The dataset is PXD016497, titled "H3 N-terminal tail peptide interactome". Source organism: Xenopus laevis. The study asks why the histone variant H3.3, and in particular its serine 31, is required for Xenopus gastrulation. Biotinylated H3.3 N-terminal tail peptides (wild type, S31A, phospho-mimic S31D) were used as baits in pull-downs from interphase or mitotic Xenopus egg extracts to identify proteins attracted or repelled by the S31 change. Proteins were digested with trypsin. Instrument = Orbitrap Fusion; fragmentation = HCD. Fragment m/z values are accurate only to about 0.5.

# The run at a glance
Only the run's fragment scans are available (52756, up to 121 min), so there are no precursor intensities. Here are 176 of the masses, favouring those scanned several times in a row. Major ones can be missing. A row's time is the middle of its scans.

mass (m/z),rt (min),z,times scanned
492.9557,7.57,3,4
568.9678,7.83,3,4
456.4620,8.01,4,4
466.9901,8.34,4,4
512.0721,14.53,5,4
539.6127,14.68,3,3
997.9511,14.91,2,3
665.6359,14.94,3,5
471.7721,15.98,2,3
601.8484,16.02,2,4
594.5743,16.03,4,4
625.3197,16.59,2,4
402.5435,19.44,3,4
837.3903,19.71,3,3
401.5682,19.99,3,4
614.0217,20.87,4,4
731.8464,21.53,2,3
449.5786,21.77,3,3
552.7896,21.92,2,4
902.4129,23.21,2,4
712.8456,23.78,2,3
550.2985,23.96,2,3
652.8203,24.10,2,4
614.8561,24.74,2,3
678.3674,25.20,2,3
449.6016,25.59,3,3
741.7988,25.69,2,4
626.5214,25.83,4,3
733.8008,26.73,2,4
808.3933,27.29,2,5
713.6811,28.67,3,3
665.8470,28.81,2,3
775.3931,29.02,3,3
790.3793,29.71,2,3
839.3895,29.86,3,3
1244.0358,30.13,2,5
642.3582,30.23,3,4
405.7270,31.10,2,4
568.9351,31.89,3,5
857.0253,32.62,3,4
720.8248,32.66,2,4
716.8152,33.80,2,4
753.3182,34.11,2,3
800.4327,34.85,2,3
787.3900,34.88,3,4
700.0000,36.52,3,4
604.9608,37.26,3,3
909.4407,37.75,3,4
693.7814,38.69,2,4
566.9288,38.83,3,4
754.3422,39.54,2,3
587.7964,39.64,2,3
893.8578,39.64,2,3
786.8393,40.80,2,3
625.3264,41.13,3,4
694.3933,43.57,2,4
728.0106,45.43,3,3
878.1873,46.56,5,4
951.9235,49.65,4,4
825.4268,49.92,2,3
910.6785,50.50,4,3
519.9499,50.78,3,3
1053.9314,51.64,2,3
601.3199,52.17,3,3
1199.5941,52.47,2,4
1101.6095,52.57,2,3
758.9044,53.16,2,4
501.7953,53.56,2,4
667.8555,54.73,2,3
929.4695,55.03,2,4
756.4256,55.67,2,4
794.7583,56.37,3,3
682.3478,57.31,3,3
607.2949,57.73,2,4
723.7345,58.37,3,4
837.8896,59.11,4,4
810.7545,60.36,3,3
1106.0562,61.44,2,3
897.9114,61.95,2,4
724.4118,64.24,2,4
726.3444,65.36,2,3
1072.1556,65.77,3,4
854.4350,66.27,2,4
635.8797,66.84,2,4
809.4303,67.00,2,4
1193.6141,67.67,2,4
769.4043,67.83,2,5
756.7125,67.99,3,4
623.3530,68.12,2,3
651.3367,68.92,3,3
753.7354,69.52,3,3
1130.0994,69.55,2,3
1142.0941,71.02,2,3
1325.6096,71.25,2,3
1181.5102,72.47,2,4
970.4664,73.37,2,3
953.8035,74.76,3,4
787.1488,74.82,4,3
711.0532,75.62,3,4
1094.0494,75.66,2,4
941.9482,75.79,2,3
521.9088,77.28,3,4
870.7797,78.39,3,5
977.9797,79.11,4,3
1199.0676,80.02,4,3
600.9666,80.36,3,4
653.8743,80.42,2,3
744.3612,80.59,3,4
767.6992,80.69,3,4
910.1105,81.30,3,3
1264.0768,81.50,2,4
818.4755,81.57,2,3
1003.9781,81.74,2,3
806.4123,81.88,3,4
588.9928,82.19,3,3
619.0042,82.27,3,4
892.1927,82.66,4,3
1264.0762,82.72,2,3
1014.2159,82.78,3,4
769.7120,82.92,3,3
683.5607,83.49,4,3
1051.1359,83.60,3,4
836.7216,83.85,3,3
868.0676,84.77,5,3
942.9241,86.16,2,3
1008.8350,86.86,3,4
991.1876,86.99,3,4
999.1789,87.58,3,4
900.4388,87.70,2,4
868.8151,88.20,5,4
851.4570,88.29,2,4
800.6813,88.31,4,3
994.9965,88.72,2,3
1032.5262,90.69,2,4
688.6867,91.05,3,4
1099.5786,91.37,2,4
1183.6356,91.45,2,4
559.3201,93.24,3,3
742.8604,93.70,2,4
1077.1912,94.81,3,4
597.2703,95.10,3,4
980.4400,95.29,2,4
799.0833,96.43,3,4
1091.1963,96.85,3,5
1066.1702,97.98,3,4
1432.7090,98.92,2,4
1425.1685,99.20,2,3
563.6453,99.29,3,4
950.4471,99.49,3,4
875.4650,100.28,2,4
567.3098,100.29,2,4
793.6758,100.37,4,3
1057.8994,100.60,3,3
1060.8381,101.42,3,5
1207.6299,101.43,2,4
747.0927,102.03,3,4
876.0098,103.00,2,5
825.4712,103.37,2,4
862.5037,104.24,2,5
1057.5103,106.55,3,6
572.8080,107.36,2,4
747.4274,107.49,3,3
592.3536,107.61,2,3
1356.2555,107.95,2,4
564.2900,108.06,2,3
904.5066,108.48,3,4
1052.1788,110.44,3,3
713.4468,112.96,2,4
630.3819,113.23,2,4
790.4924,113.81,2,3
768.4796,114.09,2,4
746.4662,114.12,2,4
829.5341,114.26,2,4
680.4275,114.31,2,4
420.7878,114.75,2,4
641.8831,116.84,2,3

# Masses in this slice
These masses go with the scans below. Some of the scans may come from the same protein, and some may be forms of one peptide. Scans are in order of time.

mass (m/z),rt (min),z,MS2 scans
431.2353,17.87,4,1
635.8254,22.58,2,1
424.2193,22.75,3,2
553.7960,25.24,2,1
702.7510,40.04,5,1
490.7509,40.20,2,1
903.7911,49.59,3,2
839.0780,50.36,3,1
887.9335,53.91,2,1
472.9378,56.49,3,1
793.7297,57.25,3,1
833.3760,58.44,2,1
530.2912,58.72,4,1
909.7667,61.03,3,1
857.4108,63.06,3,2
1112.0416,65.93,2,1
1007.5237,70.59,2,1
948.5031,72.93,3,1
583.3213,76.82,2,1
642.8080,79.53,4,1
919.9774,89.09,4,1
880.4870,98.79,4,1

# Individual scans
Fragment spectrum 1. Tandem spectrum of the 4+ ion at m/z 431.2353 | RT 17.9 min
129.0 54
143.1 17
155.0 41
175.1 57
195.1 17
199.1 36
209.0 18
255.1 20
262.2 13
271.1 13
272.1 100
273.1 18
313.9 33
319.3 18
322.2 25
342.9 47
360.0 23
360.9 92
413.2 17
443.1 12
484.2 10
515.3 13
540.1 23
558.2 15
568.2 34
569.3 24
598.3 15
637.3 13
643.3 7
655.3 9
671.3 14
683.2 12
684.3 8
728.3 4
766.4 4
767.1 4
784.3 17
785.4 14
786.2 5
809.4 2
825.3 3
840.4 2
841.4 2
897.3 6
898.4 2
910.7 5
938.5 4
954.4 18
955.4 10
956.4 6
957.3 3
Match: KGEKDIPGLTDNT[Dehydrated]VPR
How sure: low, 40%
Alternative assignments: KGEKDIPGLT[Dehydrated]DNTVPR, very low, 25%; KGEKDIPGLTD[Dehydrated]NTVPR, very low, 20%
The fragments leave the site open.
Source protein: Small ribosomal subunit protein eS6 (rps6, P39017)
Labelled peaks, assuming the first:
y2 272.1
y1 175.1
y5 568.2
b9^3+ 313.9
b5-H2O 540.1
y2-NH3 255.1
y9 954.4
y7 784.3
b8^2+ 413.2
b5 558.2
b6 671.3
b4 443.1
y6 683.2
y9 13C 955.4
a6 643.3
y8 897.3
b9 938.5
y7-H2O 766.4
b8 825.3
y8 13C 898.4

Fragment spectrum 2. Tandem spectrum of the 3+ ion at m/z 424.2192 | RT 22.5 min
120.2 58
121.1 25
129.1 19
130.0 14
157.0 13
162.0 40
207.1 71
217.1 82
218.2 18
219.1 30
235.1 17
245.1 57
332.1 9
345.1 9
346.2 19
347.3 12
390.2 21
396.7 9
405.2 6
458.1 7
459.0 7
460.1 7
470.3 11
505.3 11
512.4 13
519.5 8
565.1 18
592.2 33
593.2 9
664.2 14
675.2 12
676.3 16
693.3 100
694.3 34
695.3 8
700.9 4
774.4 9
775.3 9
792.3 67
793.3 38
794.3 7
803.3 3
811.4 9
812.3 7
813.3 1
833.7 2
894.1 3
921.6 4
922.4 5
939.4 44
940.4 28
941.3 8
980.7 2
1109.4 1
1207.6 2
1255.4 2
Match: FSPFVTSDRSK
How sure: high, 99%
Source protein: KOW domain-containing protein (XELAEV_18017255mg, A0A974DDC3)
Labelled peaks:
y6 693.3
b2-H2O or y2-NH3 217.1
a2 207.1
y7 792.3
immonium F 120.2
y8 939.4
y7 13C 793.3
y6 13C 694.3
y5 592.2
y8 13C 940.4
y3 390.2
y1-H2O 129.1
y9^3+ 346.2
b2 235.1
y6-NH3 676.3
y6-H2O 675.2
y4 505.3
y8^2+ 470.3
y5 13C 593.2
y7-H2O 774.4
b3 332.1
y7^2+ 396.7
b9^2+ 519.5
y8-NH3 922.4

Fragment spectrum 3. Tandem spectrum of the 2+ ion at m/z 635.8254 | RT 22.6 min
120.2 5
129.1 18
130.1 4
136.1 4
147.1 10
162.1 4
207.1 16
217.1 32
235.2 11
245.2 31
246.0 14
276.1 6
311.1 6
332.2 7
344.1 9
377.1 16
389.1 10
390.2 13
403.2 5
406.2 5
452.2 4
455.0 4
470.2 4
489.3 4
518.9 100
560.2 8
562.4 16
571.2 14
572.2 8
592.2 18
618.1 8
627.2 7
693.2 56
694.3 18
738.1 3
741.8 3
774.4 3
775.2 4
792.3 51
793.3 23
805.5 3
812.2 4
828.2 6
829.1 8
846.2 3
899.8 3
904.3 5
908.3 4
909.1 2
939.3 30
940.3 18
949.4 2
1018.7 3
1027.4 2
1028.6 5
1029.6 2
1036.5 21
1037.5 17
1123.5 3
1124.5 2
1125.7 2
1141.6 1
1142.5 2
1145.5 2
Same neutral mass as scan 2, at another charge and at about the same time. The peaks in common include that scan's b2, b3, y3, y5, y6, y7, y8 and y8^2+.
Match: FSPFVTSDRSK
How sure: high, 99%
Source protein: KOW domain-containing protein (XELAEV_18017255mg, A0A974DDC3)
Labelled peaks:
y9^2+ 518.9
y6 693.2
y7 792.3
b2-H2O 217.1
y8 939.3
y7 13C 793.3
y9 1036.5
y8 13C 940.3
y5 592.2
y6 13C 694.3
y10^2+ 562.4
a2 207.1
y3 390.2
b2 235.2
y1 147.1
b5-H2O 560.2
b3 332.2
y8^2+ 470.2
y10 1123.5
y7-H2O 774.4
b10 1124.5

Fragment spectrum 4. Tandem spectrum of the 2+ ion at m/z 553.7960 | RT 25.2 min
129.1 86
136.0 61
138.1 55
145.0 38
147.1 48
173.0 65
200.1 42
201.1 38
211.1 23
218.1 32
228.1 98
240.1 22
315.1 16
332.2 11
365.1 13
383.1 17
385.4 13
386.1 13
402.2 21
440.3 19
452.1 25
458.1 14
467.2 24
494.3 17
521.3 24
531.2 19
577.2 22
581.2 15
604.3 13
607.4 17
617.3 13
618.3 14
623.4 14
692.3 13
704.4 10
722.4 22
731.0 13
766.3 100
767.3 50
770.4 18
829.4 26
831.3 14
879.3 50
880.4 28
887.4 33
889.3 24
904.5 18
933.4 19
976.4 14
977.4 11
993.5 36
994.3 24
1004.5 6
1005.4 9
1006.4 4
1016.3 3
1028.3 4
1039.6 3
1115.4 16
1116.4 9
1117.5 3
Match: INIGQEYAAK
How sure: high, 99%
Source protein: Calcium/calmodulin-dependent protein kinase type II delta chain (camk2d, Q9DG02)
Labelled peaks:
y7 766.3
b2 228.1
y1-H2O 129.1
immonium Y 136.0
y8 879.3
y7 13C 767.3
y1 147.1
a2 or y2-H2O 200.1
y9 993.5
y2 218.1
y8 13C 880.4
y4 452.1
b8 889.3
y9 13C 994.3
b2-NH3 211.1
y8^2+ 440.3
y5 581.2
y9-NH3 976.4
y9-NH3 13C 977.4

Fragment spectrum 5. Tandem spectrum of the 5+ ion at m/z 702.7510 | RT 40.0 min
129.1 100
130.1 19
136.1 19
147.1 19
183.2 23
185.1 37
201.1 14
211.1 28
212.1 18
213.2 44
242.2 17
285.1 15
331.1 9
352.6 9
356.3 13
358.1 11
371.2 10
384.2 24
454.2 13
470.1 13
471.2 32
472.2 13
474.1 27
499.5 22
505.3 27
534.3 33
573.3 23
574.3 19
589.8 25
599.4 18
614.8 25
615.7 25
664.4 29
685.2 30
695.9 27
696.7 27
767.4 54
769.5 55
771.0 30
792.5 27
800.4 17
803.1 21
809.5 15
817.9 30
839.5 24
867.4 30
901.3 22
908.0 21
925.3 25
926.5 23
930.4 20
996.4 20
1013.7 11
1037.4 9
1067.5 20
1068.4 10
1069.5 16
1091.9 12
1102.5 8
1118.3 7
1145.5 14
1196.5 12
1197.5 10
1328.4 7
Match: VLLKEGANIEDHNENGHTPLMEAASAGHVEVAR picked at isotope +1
How sure: fairly high, 85%
Source protein: Ankyrin repeat and KH domain-containing protein 1 isoform X1 (LOC108710905, A0A1L8GXE6)
Labelled peaks:
y15^2+ 769.5
y7 767.4
b2 213.2
a2 185.1
b10^2+ or y11^2+ 534.3
b16^2+ 867.4
y13^2+ 664.4
y4 474.1
y9 925.3
y7^2+ 384.2
y5 573.3
y11 or b10 1067.5
y10 996.4
b4 454.2
b20^2+ 1091.9
y12 1196.5
y12 13C 1197.5

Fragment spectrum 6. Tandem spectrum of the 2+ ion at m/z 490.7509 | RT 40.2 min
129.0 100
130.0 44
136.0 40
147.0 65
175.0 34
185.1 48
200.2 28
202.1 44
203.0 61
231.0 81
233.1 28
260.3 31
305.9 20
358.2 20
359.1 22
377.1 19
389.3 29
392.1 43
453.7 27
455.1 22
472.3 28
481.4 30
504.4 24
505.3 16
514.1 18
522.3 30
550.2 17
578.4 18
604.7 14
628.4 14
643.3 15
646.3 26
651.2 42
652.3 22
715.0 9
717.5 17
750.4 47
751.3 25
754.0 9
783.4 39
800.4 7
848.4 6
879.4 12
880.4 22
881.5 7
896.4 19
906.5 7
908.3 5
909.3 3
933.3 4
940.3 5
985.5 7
Match: TEVFDELK
How sure: high, 99%
Source protein: Non-homologous end-joining factor 1 (nhej1.S, A0A1L8ENT6)
Labelled peaks:
y1-H2O 129.0
b2 231.0
y1 147.0
a2 203.0
y6 750.4
y5 651.2
y2 260.3
y3 389.3
y6 13C 751.3
y4 504.4
y5 13C 652.3
y7 879.4

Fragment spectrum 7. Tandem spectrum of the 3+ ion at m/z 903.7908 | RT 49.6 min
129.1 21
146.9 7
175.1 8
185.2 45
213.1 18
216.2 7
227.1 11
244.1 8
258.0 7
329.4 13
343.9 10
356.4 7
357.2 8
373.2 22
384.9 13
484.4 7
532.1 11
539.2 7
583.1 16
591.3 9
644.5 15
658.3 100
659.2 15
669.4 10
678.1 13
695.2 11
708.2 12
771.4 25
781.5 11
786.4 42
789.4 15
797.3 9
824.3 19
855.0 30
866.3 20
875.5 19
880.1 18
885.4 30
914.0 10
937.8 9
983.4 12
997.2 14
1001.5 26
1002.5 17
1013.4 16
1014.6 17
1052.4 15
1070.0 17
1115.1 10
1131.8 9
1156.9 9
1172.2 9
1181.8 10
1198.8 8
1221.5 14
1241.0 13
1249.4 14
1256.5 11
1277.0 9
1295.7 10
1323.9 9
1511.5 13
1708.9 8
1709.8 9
Match: VITSDDLKEPPSGEDLQVQPSTPTR
How sure: fairly high, 90%
Source protein: Protein ELYS (ahctf1, Q5U249)
Labelled peaks:
y6 658.3
a2 185.2
y7 786.4
y16^2+ 855.0
y8 885.4
b9 1001.5
y3 373.2
b2 213.1
b9 13C 1002.5
y9 1013.4
y6 13C 659.2
y23^2+ 1249.4
y18^2+ 983.4
y16 13C 1709.8
y1 175.1
y22^2+ 1198.8
y16 1708.9
y2-H2O 258.0

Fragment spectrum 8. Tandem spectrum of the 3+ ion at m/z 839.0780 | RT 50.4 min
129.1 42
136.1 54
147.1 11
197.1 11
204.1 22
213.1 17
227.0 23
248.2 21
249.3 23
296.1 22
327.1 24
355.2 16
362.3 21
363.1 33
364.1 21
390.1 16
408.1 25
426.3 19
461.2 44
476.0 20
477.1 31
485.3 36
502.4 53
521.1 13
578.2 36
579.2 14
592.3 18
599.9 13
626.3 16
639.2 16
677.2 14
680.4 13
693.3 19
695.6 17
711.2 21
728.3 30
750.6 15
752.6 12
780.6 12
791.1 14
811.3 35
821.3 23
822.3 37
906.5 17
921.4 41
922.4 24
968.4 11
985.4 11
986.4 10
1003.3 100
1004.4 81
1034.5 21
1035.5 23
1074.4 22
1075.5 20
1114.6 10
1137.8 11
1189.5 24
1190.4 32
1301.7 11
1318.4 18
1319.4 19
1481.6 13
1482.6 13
Match: AAKEPEPVVLYEDAPDNVTSADGK
How sure: high, 99%
Source protein: exodeoxyribonuclease III (XELAEV_18010314mg, A0A974I1U5)
Labelled peaks:
y10 1003.3
y10 13C 1004.4
immonium Y 136.1
y10^2+ 502.4
b9^2+ 461.2
y1-H2O 129.1
b9 921.4
b8 822.3
y6 578.2
y5 477.1
y12 1189.5
b9 13C 922.4
b5^2+ 249.3
y11 1074.4
y2 204.1
b10 1034.5
b7^2+ 362.3
y13 13C 1319.4
y13 1318.4
y9 906.5
b6 626.3
y4 390.1
y7 677.2
y6 13C 579.2
y14 13C 1482.6
y14 1481.6
y10-H2O 985.4
y1 147.1

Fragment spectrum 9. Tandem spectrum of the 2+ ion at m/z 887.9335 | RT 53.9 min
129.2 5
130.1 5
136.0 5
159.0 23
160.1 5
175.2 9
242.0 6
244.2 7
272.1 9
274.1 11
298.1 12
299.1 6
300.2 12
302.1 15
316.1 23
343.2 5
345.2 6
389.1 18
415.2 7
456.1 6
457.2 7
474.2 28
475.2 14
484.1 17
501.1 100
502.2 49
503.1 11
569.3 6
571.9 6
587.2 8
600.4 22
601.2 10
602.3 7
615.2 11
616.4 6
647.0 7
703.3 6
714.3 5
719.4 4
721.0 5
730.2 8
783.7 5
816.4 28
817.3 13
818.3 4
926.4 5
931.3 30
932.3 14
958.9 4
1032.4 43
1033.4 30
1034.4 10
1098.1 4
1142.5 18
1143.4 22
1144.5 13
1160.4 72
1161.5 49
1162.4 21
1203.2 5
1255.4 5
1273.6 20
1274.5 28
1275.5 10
Match: LSDWIQTDSEVPQTR
How sure: high, 99%
Source protein: a variant or close relative of Protein arginine N-methyltransferase 5 (prmt5, Q6NUA1)
Labelled peaks:
y4 501.1
y10 1160.4
y10 13C 1161.5
y9 1032.4
y9 13C 1033.4
y8 931.3
y7 816.4
b11 1274.5
a4 474.2
b3 316.1
immonium W 159.0
y10-NH3 1143.4
y5 600.4
y11 1273.6
y10-H2O 1142.5
b4-H2O or y4-NH3 484.1
y8 13C 932.3
y7 13C 817.3
y10-NH3 13C 1144.5
b3-H2O 298.1
b5 615.2
y5 13C 601.2
b11 13C 1275.5
y1 175.2
a5 587.2
y8-H2O^2+ 457.2
y10-H2O^2+ 571.9

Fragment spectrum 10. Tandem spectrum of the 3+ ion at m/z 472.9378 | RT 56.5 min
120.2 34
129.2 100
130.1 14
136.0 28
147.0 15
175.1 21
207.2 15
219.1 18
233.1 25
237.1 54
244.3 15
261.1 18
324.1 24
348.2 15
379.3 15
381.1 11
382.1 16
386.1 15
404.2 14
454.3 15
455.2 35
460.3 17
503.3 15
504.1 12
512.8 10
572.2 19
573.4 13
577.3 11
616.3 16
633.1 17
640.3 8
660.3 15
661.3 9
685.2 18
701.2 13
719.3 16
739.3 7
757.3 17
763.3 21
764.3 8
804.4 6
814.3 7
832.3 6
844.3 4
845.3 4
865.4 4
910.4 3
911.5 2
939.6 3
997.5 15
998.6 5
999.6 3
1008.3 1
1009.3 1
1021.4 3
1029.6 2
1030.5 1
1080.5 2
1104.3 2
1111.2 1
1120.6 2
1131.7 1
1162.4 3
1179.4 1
Match: AKPYSLPSLVWR
How sure: fairly high, 90%
Source protein: Protein ELYS (ahctf1, Q5U249)
Labelled peaks:
immonium Y 136.0
y1 175.1
y3 or b4 460.3
y6 or b7 757.3
y5 or b6 660.3
y6^2+ or b7^2+ 379.3
b8 844.3
y9 1120.6

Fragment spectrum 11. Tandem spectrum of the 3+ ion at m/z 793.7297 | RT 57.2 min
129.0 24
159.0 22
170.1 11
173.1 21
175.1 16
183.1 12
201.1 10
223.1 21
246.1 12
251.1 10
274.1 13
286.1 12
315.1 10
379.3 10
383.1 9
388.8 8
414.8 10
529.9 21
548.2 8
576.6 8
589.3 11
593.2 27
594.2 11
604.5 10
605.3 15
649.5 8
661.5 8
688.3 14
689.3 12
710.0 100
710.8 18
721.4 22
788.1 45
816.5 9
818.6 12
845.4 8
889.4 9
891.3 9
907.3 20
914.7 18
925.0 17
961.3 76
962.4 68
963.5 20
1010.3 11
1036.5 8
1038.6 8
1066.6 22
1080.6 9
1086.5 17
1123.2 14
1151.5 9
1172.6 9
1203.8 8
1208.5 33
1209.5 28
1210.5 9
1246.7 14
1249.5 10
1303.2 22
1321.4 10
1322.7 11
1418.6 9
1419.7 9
Match: no reliable match

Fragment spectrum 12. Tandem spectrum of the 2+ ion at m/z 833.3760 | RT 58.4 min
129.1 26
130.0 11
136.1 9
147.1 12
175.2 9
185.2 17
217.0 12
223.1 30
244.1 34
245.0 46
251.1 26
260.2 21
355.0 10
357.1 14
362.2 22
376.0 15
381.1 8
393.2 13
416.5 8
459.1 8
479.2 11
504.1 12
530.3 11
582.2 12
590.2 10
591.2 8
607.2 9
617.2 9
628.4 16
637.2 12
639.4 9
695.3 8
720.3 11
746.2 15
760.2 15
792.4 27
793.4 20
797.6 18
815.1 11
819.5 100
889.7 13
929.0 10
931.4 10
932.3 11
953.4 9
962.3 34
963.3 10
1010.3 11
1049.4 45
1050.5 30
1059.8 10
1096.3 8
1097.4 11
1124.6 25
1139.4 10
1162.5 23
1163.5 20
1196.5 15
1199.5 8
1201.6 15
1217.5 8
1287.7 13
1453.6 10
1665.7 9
Match: DEMQLSGISDMSQPK
How sure: high, 99%
Source protein: a variant or close relative of Ankyrin repeat and KH domain-containing protein 1 isoform X1 (LOC108710905, A0A1L8GXE6)
Labelled peaks:
b2 245.0
y10 1049.4
y2 244.1
y9 962.3
y10 13C 1050.5
y7 792.4
y1-H2O 129.1
y11 1162.5
y11 13C 1163.5
b3 376.0
b4 504.1
y1 147.1
a2 217.0
y5 590.2
y9 13C 963.3
b5 617.2
b7^2+ 381.1
y4 459.1

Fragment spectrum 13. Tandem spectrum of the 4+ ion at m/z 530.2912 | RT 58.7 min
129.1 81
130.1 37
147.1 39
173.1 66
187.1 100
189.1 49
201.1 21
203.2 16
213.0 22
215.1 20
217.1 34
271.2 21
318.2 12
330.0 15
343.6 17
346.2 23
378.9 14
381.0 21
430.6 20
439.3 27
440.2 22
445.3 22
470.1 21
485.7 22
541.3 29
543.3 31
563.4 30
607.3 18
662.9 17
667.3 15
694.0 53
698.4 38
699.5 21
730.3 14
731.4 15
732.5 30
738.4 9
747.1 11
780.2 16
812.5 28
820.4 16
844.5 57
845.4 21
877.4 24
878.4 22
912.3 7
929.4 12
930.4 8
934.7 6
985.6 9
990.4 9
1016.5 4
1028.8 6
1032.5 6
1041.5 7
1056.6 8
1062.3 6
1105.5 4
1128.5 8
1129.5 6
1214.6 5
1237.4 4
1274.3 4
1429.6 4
Match: SETIPKEDLDLPNHLVGLK
How sure: high, 99%
Source protein: DNA polymerase epsilon catalytic subunit (pole.L, A0A1L8HZP3)
Labelled peaks:
y1-H2O 129.1
y15^2+ 844.5
a2 189.1
y1 147.1
b2 217.1
y15^3+ 563.4
y8^2+ or y12-H2O^3+ 439.3
y8 877.4
y12^3+ 445.3
y12^2+ 667.3
b3 318.2
y9 990.4
b10 1128.5
b10 13C 1129.5
y18^2+ 1016.5
y10 1105.5

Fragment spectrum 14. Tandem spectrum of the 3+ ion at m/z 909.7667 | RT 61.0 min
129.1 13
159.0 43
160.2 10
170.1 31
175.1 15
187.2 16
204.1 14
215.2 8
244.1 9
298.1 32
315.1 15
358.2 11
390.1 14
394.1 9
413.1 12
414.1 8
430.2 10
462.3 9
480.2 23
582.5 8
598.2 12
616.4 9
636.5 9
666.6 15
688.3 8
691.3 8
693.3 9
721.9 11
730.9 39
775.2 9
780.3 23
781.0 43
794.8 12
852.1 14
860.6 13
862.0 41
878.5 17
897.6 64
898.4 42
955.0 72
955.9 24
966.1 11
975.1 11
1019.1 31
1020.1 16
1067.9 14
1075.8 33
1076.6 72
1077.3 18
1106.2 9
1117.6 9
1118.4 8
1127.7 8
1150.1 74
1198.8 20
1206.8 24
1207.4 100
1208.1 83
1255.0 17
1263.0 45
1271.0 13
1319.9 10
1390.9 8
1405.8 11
Match: WQDFNQDAYVGATVVRPGQDAYAR
How sure: high, 99%
Source protein: Polypeptide N-acetylgalactosaminyltransferase (galnt2.L, A0A8J1KN09)
Labelled peaks:
y22^2+ 1207.4
y18^2+ 955.0
y17^2+ 897.6
immonium W 159.0
y16^2+ 862.0
y14^2+ 730.9
y20^2+ 1075.8
b2-NH3 or y5^2+ 298.1
y19^2+ 1019.1
y7 780.3
y4 480.2
y1 175.1
b2 315.1
y23^2+ 1271.0
b3-NH3 413.1
y14-H2O^2+ 721.9
b3 430.2
y4-H2O 462.3
y11^2+ 616.4
b5 691.3

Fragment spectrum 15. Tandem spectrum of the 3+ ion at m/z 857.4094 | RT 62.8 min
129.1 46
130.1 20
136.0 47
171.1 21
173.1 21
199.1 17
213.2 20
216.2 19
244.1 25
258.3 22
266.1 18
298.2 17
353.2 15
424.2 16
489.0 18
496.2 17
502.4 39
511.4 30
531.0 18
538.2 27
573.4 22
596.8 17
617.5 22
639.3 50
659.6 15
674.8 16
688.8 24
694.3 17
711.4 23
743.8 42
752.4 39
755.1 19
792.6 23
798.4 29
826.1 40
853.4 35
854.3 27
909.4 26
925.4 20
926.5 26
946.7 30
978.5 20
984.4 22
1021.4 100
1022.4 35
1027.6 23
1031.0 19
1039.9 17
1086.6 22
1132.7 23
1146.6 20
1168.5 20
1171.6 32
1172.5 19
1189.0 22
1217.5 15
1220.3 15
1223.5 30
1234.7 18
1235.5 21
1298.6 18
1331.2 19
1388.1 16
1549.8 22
Match: EGFTNHQYQELSDPATLTYVTR
How sure: fairly high, 90%
Source protein: DNA polymerase epsilon catalytic subunit (pole.L, A0A1L8HZP3)
Labelled peaks:
y9 1021.4
y5 639.3
immonium Y 136.0
y6 752.4
y7 853.4
y9 13C 1022.4
y11 1223.5
y9^2+ 511.4
y4 538.2
b8^2+ 489.0

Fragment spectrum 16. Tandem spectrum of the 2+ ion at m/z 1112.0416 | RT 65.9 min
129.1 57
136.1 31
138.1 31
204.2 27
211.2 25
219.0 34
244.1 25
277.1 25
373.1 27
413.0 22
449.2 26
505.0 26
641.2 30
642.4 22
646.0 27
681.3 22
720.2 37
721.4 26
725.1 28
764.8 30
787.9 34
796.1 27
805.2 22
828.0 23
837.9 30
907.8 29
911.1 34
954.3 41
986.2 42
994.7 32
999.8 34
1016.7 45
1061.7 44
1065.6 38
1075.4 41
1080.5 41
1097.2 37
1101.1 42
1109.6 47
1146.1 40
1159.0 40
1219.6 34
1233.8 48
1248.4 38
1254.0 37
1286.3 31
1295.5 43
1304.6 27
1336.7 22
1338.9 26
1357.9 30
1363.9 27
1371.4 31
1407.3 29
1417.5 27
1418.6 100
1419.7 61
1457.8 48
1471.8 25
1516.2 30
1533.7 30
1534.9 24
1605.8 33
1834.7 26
Match: M[Oxidation]ATEVAADPLGDEWKGYVVR
How sure: fairly high, 90%
Source protein: Small ribosomal subunit protein eS6 (rps6, P39017)
Labelled peaks:
y12 1418.6
y12 13C 1419.7
b2 219.0
immonium Y 136.1
y13 1533.7
y3 373.1
y11-NH3 1304.6
b4 449.2
y6 721.4
b8 805.2

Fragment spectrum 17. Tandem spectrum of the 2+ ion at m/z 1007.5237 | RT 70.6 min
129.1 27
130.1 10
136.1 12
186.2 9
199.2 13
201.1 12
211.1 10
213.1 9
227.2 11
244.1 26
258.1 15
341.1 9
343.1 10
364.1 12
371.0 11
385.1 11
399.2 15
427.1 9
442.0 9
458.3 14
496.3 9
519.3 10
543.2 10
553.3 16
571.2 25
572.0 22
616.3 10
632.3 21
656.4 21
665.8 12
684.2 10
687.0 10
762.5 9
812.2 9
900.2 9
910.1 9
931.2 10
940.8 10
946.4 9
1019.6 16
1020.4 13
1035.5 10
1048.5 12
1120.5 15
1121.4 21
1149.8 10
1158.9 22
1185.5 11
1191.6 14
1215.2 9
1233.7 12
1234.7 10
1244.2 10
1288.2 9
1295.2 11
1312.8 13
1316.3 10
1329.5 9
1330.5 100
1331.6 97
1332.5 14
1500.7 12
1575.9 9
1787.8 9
Match: ILAESGLPITSANDLDDAAK
How sure: high, 99%
Source protein: Succinate--CoA ligase [GDP-forming] subunit beta, mitochondrial (suclg2.L, Q2VPG9)
Labelled peaks:
y13 1330.5
y13 13C 1331.6
y1-H2O 129.1
b6 571.2
y6 632.3
a7 656.4
b6-H2O 553.3
y10 1019.6
a4 399.2
y11 1120.5
a2 199.2
y10 13C 1020.4
y15 1500.7
y2-NH3 201.1
y12 1233.7
y13^2+ 665.8
b2 227.2
a6 543.2
b7 684.2
y5 519.3
y12 13C 1234.7
y18 1787.8
b4 427.1
b5-H2O 496.3

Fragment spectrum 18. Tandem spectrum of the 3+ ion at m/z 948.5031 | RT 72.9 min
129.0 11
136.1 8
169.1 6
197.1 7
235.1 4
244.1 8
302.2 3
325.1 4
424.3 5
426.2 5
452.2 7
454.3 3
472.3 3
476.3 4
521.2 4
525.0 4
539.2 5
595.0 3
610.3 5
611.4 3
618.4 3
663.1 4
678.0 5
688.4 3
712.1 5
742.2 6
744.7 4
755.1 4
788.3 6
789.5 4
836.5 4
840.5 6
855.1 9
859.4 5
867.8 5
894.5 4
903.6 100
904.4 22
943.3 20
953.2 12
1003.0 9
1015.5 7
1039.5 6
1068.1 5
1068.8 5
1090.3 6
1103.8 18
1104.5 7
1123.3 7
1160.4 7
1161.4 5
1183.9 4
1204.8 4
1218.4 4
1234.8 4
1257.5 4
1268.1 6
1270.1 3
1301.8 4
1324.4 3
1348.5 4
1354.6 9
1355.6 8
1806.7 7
Match: VPINTLAMVVPPQEPDKAPEQLATER
How sure: high, 99%
Source protein: Ankyrin repeat and KH domain-containing protein 1 isoform X1 (LOC108710905, A0A1L8GXE6)
Labelled peaks:
y16^2+ 903.6
y8 943.3
y20^2+ 1103.8
y17^2+ 953.2
y15^2+ 855.1
y12 1354.6
y12 13C 1355.6
y21^2+ 1160.4
b2 197.1
a2 169.1
b8 840.5
y19^2+ 1068.1
b4 424.3
y12^2+ 678.0
y11 1257.5
y16-H2O^2+ 894.5
y4 476.3
y24^2+ 1324.4
y8^2+ 472.3

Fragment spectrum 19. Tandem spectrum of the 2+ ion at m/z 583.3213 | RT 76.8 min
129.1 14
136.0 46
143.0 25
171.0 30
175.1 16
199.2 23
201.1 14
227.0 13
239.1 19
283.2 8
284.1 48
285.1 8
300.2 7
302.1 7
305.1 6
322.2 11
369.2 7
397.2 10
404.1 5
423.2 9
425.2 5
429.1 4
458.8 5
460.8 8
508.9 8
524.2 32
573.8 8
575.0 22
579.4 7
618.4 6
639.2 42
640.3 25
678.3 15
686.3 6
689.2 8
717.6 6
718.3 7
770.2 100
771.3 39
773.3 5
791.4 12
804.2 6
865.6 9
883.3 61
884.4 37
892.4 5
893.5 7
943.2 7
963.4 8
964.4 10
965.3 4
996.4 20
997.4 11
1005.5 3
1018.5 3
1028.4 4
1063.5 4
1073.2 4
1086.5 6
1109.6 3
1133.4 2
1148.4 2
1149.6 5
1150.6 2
Match: no reliable match

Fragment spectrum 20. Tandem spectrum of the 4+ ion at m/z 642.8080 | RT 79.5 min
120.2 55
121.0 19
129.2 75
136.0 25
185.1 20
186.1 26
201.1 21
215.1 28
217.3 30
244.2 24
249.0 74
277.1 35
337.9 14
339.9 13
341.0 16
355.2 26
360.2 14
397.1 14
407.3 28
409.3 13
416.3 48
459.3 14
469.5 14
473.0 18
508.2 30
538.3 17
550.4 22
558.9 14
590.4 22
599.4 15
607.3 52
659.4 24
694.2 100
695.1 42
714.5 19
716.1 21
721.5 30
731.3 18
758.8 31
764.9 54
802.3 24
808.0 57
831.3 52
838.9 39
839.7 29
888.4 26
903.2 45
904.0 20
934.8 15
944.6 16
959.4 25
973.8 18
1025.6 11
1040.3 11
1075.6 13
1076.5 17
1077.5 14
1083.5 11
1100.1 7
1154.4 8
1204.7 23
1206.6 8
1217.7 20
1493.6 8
Match: FEENMIKDEDIEMLHSVVSFR
How sure: high, 99%
Source protein: Sulfotransferase (MGC85017, Q5EAW0)
Labelled peaks:
y6 694.2
a2 249.0
y20^3+ 808.0
immonium F 120.2
y19^3+ 764.9
y7 831.3
y5 607.3
y7^2+ 416.3
y15^2+ 903.2
y6 13C 695.1
y14^2+ 838.9
b2 277.1
y4 508.2
y16^2+ 959.4
y11^2+ 659.4
y9^2+ 538.3
y8 944.6
y9 1075.6
b12 1493.6

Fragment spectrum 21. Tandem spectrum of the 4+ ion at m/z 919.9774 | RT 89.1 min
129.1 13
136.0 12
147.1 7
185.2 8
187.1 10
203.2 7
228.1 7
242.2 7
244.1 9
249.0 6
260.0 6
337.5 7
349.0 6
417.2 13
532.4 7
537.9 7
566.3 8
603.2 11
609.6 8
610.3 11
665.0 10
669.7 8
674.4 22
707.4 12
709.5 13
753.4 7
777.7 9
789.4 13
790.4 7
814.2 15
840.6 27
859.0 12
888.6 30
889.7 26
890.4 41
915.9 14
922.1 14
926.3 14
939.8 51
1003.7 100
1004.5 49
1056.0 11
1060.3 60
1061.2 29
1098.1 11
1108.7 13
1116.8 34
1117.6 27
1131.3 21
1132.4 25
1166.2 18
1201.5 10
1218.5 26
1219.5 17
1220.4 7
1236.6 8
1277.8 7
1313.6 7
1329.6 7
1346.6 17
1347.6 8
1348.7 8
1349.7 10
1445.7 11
Match: KGNTPLWLAANGGHFDVVQLLVQSGADVDAADNRK
How sure: high, 99%
Source protein: Ankyrin repeat and KH domain-containing protein 1 isoform X1 (LOC108710905, A0A1L8GXE6)
Labelled peaks:
b19^2+ 1003.7
b20^2+ 1060.3
b18^2+ 939.8
b17^2+ 890.4
b21^2+ 1116.8
y8 888.6
b16^2+ 840.6
y12 1218.5
y6 674.4
y11 1131.3
b22^2+ 1166.2
y13 1346.6
y12 13C 1219.5
y7 789.4
b14^2+ 709.5
y3 417.2
y1-H2O 129.1
b20^3+ 707.4
y14 1445.7
y5 603.2
y12-NH3 1201.5
y26^2+ 1348.7
y13 13C 1347.6
y11^2+ 566.3
y6^2+ 337.5
y1 147.1
y25^2+ 1313.6
y13-NH3 1329.6
y7 13C 790.4
y4 532.4
y10^2+ 537.9

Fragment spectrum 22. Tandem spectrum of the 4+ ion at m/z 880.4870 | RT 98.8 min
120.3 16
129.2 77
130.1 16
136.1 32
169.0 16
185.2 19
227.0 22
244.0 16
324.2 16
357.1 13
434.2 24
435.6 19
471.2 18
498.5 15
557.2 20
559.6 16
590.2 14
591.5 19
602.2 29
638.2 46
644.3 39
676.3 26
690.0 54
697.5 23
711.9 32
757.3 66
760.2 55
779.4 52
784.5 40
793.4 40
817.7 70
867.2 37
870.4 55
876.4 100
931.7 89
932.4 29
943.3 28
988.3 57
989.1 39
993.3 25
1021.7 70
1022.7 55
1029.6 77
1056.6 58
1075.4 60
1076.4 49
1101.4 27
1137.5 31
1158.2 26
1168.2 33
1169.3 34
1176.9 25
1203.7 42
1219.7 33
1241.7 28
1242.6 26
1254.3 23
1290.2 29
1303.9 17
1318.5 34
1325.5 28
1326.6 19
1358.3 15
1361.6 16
Match: KGFTPLILAATAGHVGVVEILLDKGADIEAQSER
How sure: high, 99%
Source protein: Ankyrin repeat and KH domain-containing protein 1 isoform X1 (LOC108710905, A0A1L8GXE6)
Labelled peaks:
b19^2+ 931.7
y19^2+ 1021.7
b17^2+ 817.7
b7 757.3
y10 1075.4
b20^2+ 988.3
b8 870.4
y21^3+ 760.2
b14^2+ 690.0
y10 13C 1076.4
y23^2+ 1203.7
b6 644.3
b18^2+ 867.2
y12 1318.5
y22^2+ 1168.2
y11^2+ 602.2
y26^2+ 1325.5
b13 1241.7
y17^2+ 943.3
b22^2+ 1101.4
b13 13C 1242.6
y18^2+ 993.3
b4 434.2
y24^2+ 1254.3
b11^2+ 557.2
b8^2+ 435.6
b9^2+ 471.2
b2-NH3 169.0
b14-NH3 1361.6
y5 590.2

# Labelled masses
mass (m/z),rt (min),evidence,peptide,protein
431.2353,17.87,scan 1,KGEKDIPGLTDNT[Dehydrated]VPR (site uncertain),rps6
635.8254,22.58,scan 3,FSPFVTSDRSK,KOW domain-containing protein (A0A974DDC3)
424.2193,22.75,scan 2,FSPFVTSDRSK,KOW domain-containing protein (A0A974DDC3)
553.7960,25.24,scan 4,INIGQEYAAK,camk2d
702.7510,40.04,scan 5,VLLKEGANIEDHNENGHTPLMEAASAGHVEVAR picked at isotope +1,Ankyrin repeat and KH domain-containing protein 1 isoform X1 (A0A1L8GXE6)
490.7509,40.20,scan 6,TEVFDELK,nhej1.S
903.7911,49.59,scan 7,VITSDDLKEPPSGEDLQVQPSTPTR,ahctf1
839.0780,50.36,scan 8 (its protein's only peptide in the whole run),AAKEPEPVVLYEDAPDNVTSADGK,exodeoxyribonuclease III (A0A974I1U5) (rests on one peptide)
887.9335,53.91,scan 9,LSDWIQTDSEVPQTR,a variant or close relative of prmt5
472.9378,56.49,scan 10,AKPYSLPSLVWR,ahctf1
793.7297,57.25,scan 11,unknown,-
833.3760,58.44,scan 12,DEMQLSGISDMSQPK,a variant or close relative of Ankyrin repeat and KH domain-containing protein 1 isoform X1 (A0A1L8GXE6)
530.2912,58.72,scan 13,SETIPKEDLDLPNHLVGLK,pole.L
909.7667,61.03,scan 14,WQDFNQDAYVGATVVRPGQDAYAR,galnt2.L
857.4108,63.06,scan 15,EGFTNHQYQELSDPATLTYVTR,pole.L
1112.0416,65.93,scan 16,M[Oxidation]ATEVAADPLGDEWKGYVVR,rps6
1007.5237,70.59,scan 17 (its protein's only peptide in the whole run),ILAESGLPITSANDLDDAAK,suclg2.L (rests on one peptide)
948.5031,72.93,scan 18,VPINTLAMVVPPQEPDKAPEQLATER,Ankyrin repeat and KH domain-containing protein 1 isoform X1 (A0A1L8GXE6)
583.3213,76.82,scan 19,unknown,-
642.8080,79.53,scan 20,FEENMIKDEDIEMLHSVVSFR,Sulfotransferase (Q5EAW0)
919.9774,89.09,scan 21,KGNTPLWLAANGGHFDVVQLLVQSGADVDAADNRK,Ankyrin repeat and KH domain-containing protein 1 isoform X1 (A0A1L8GXE6)
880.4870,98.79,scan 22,KGFTPLILAATAGHVGVVEILLDKGADIEAQSER,Ankyrin repeat and KH domain-containing protein 1 isoform X1 (A0A1L8GXE6)

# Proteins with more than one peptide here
- Scans 1 and 16: 2 peptides of Small ribosomal subunit protein eS6 (rps6, P39017). These scans cover residues 32-51 and 116-131 of its 249 residues.
- Scans 5, 12, 18, 21 and 22: 5 peptides of Ankyrin repeat and KH domain-containing protein 1 isoform X1 (LOC108710905, A0A1L8GXE6) or of its close relatives.
- Scans 7 and 10: 2 peptides of Protein ELYS (ahctf1, Q5U249). These scans cover residues 1013-1024 and 1826-1850 of its 2408 residues.
- Scans 13 and 15: 2 peptides of DNA polymerase epsilon catalytic subunit (pole.L, A0A1L8HZP3). These scans cover residues 129-147 and 901-922 of its 2285 residues.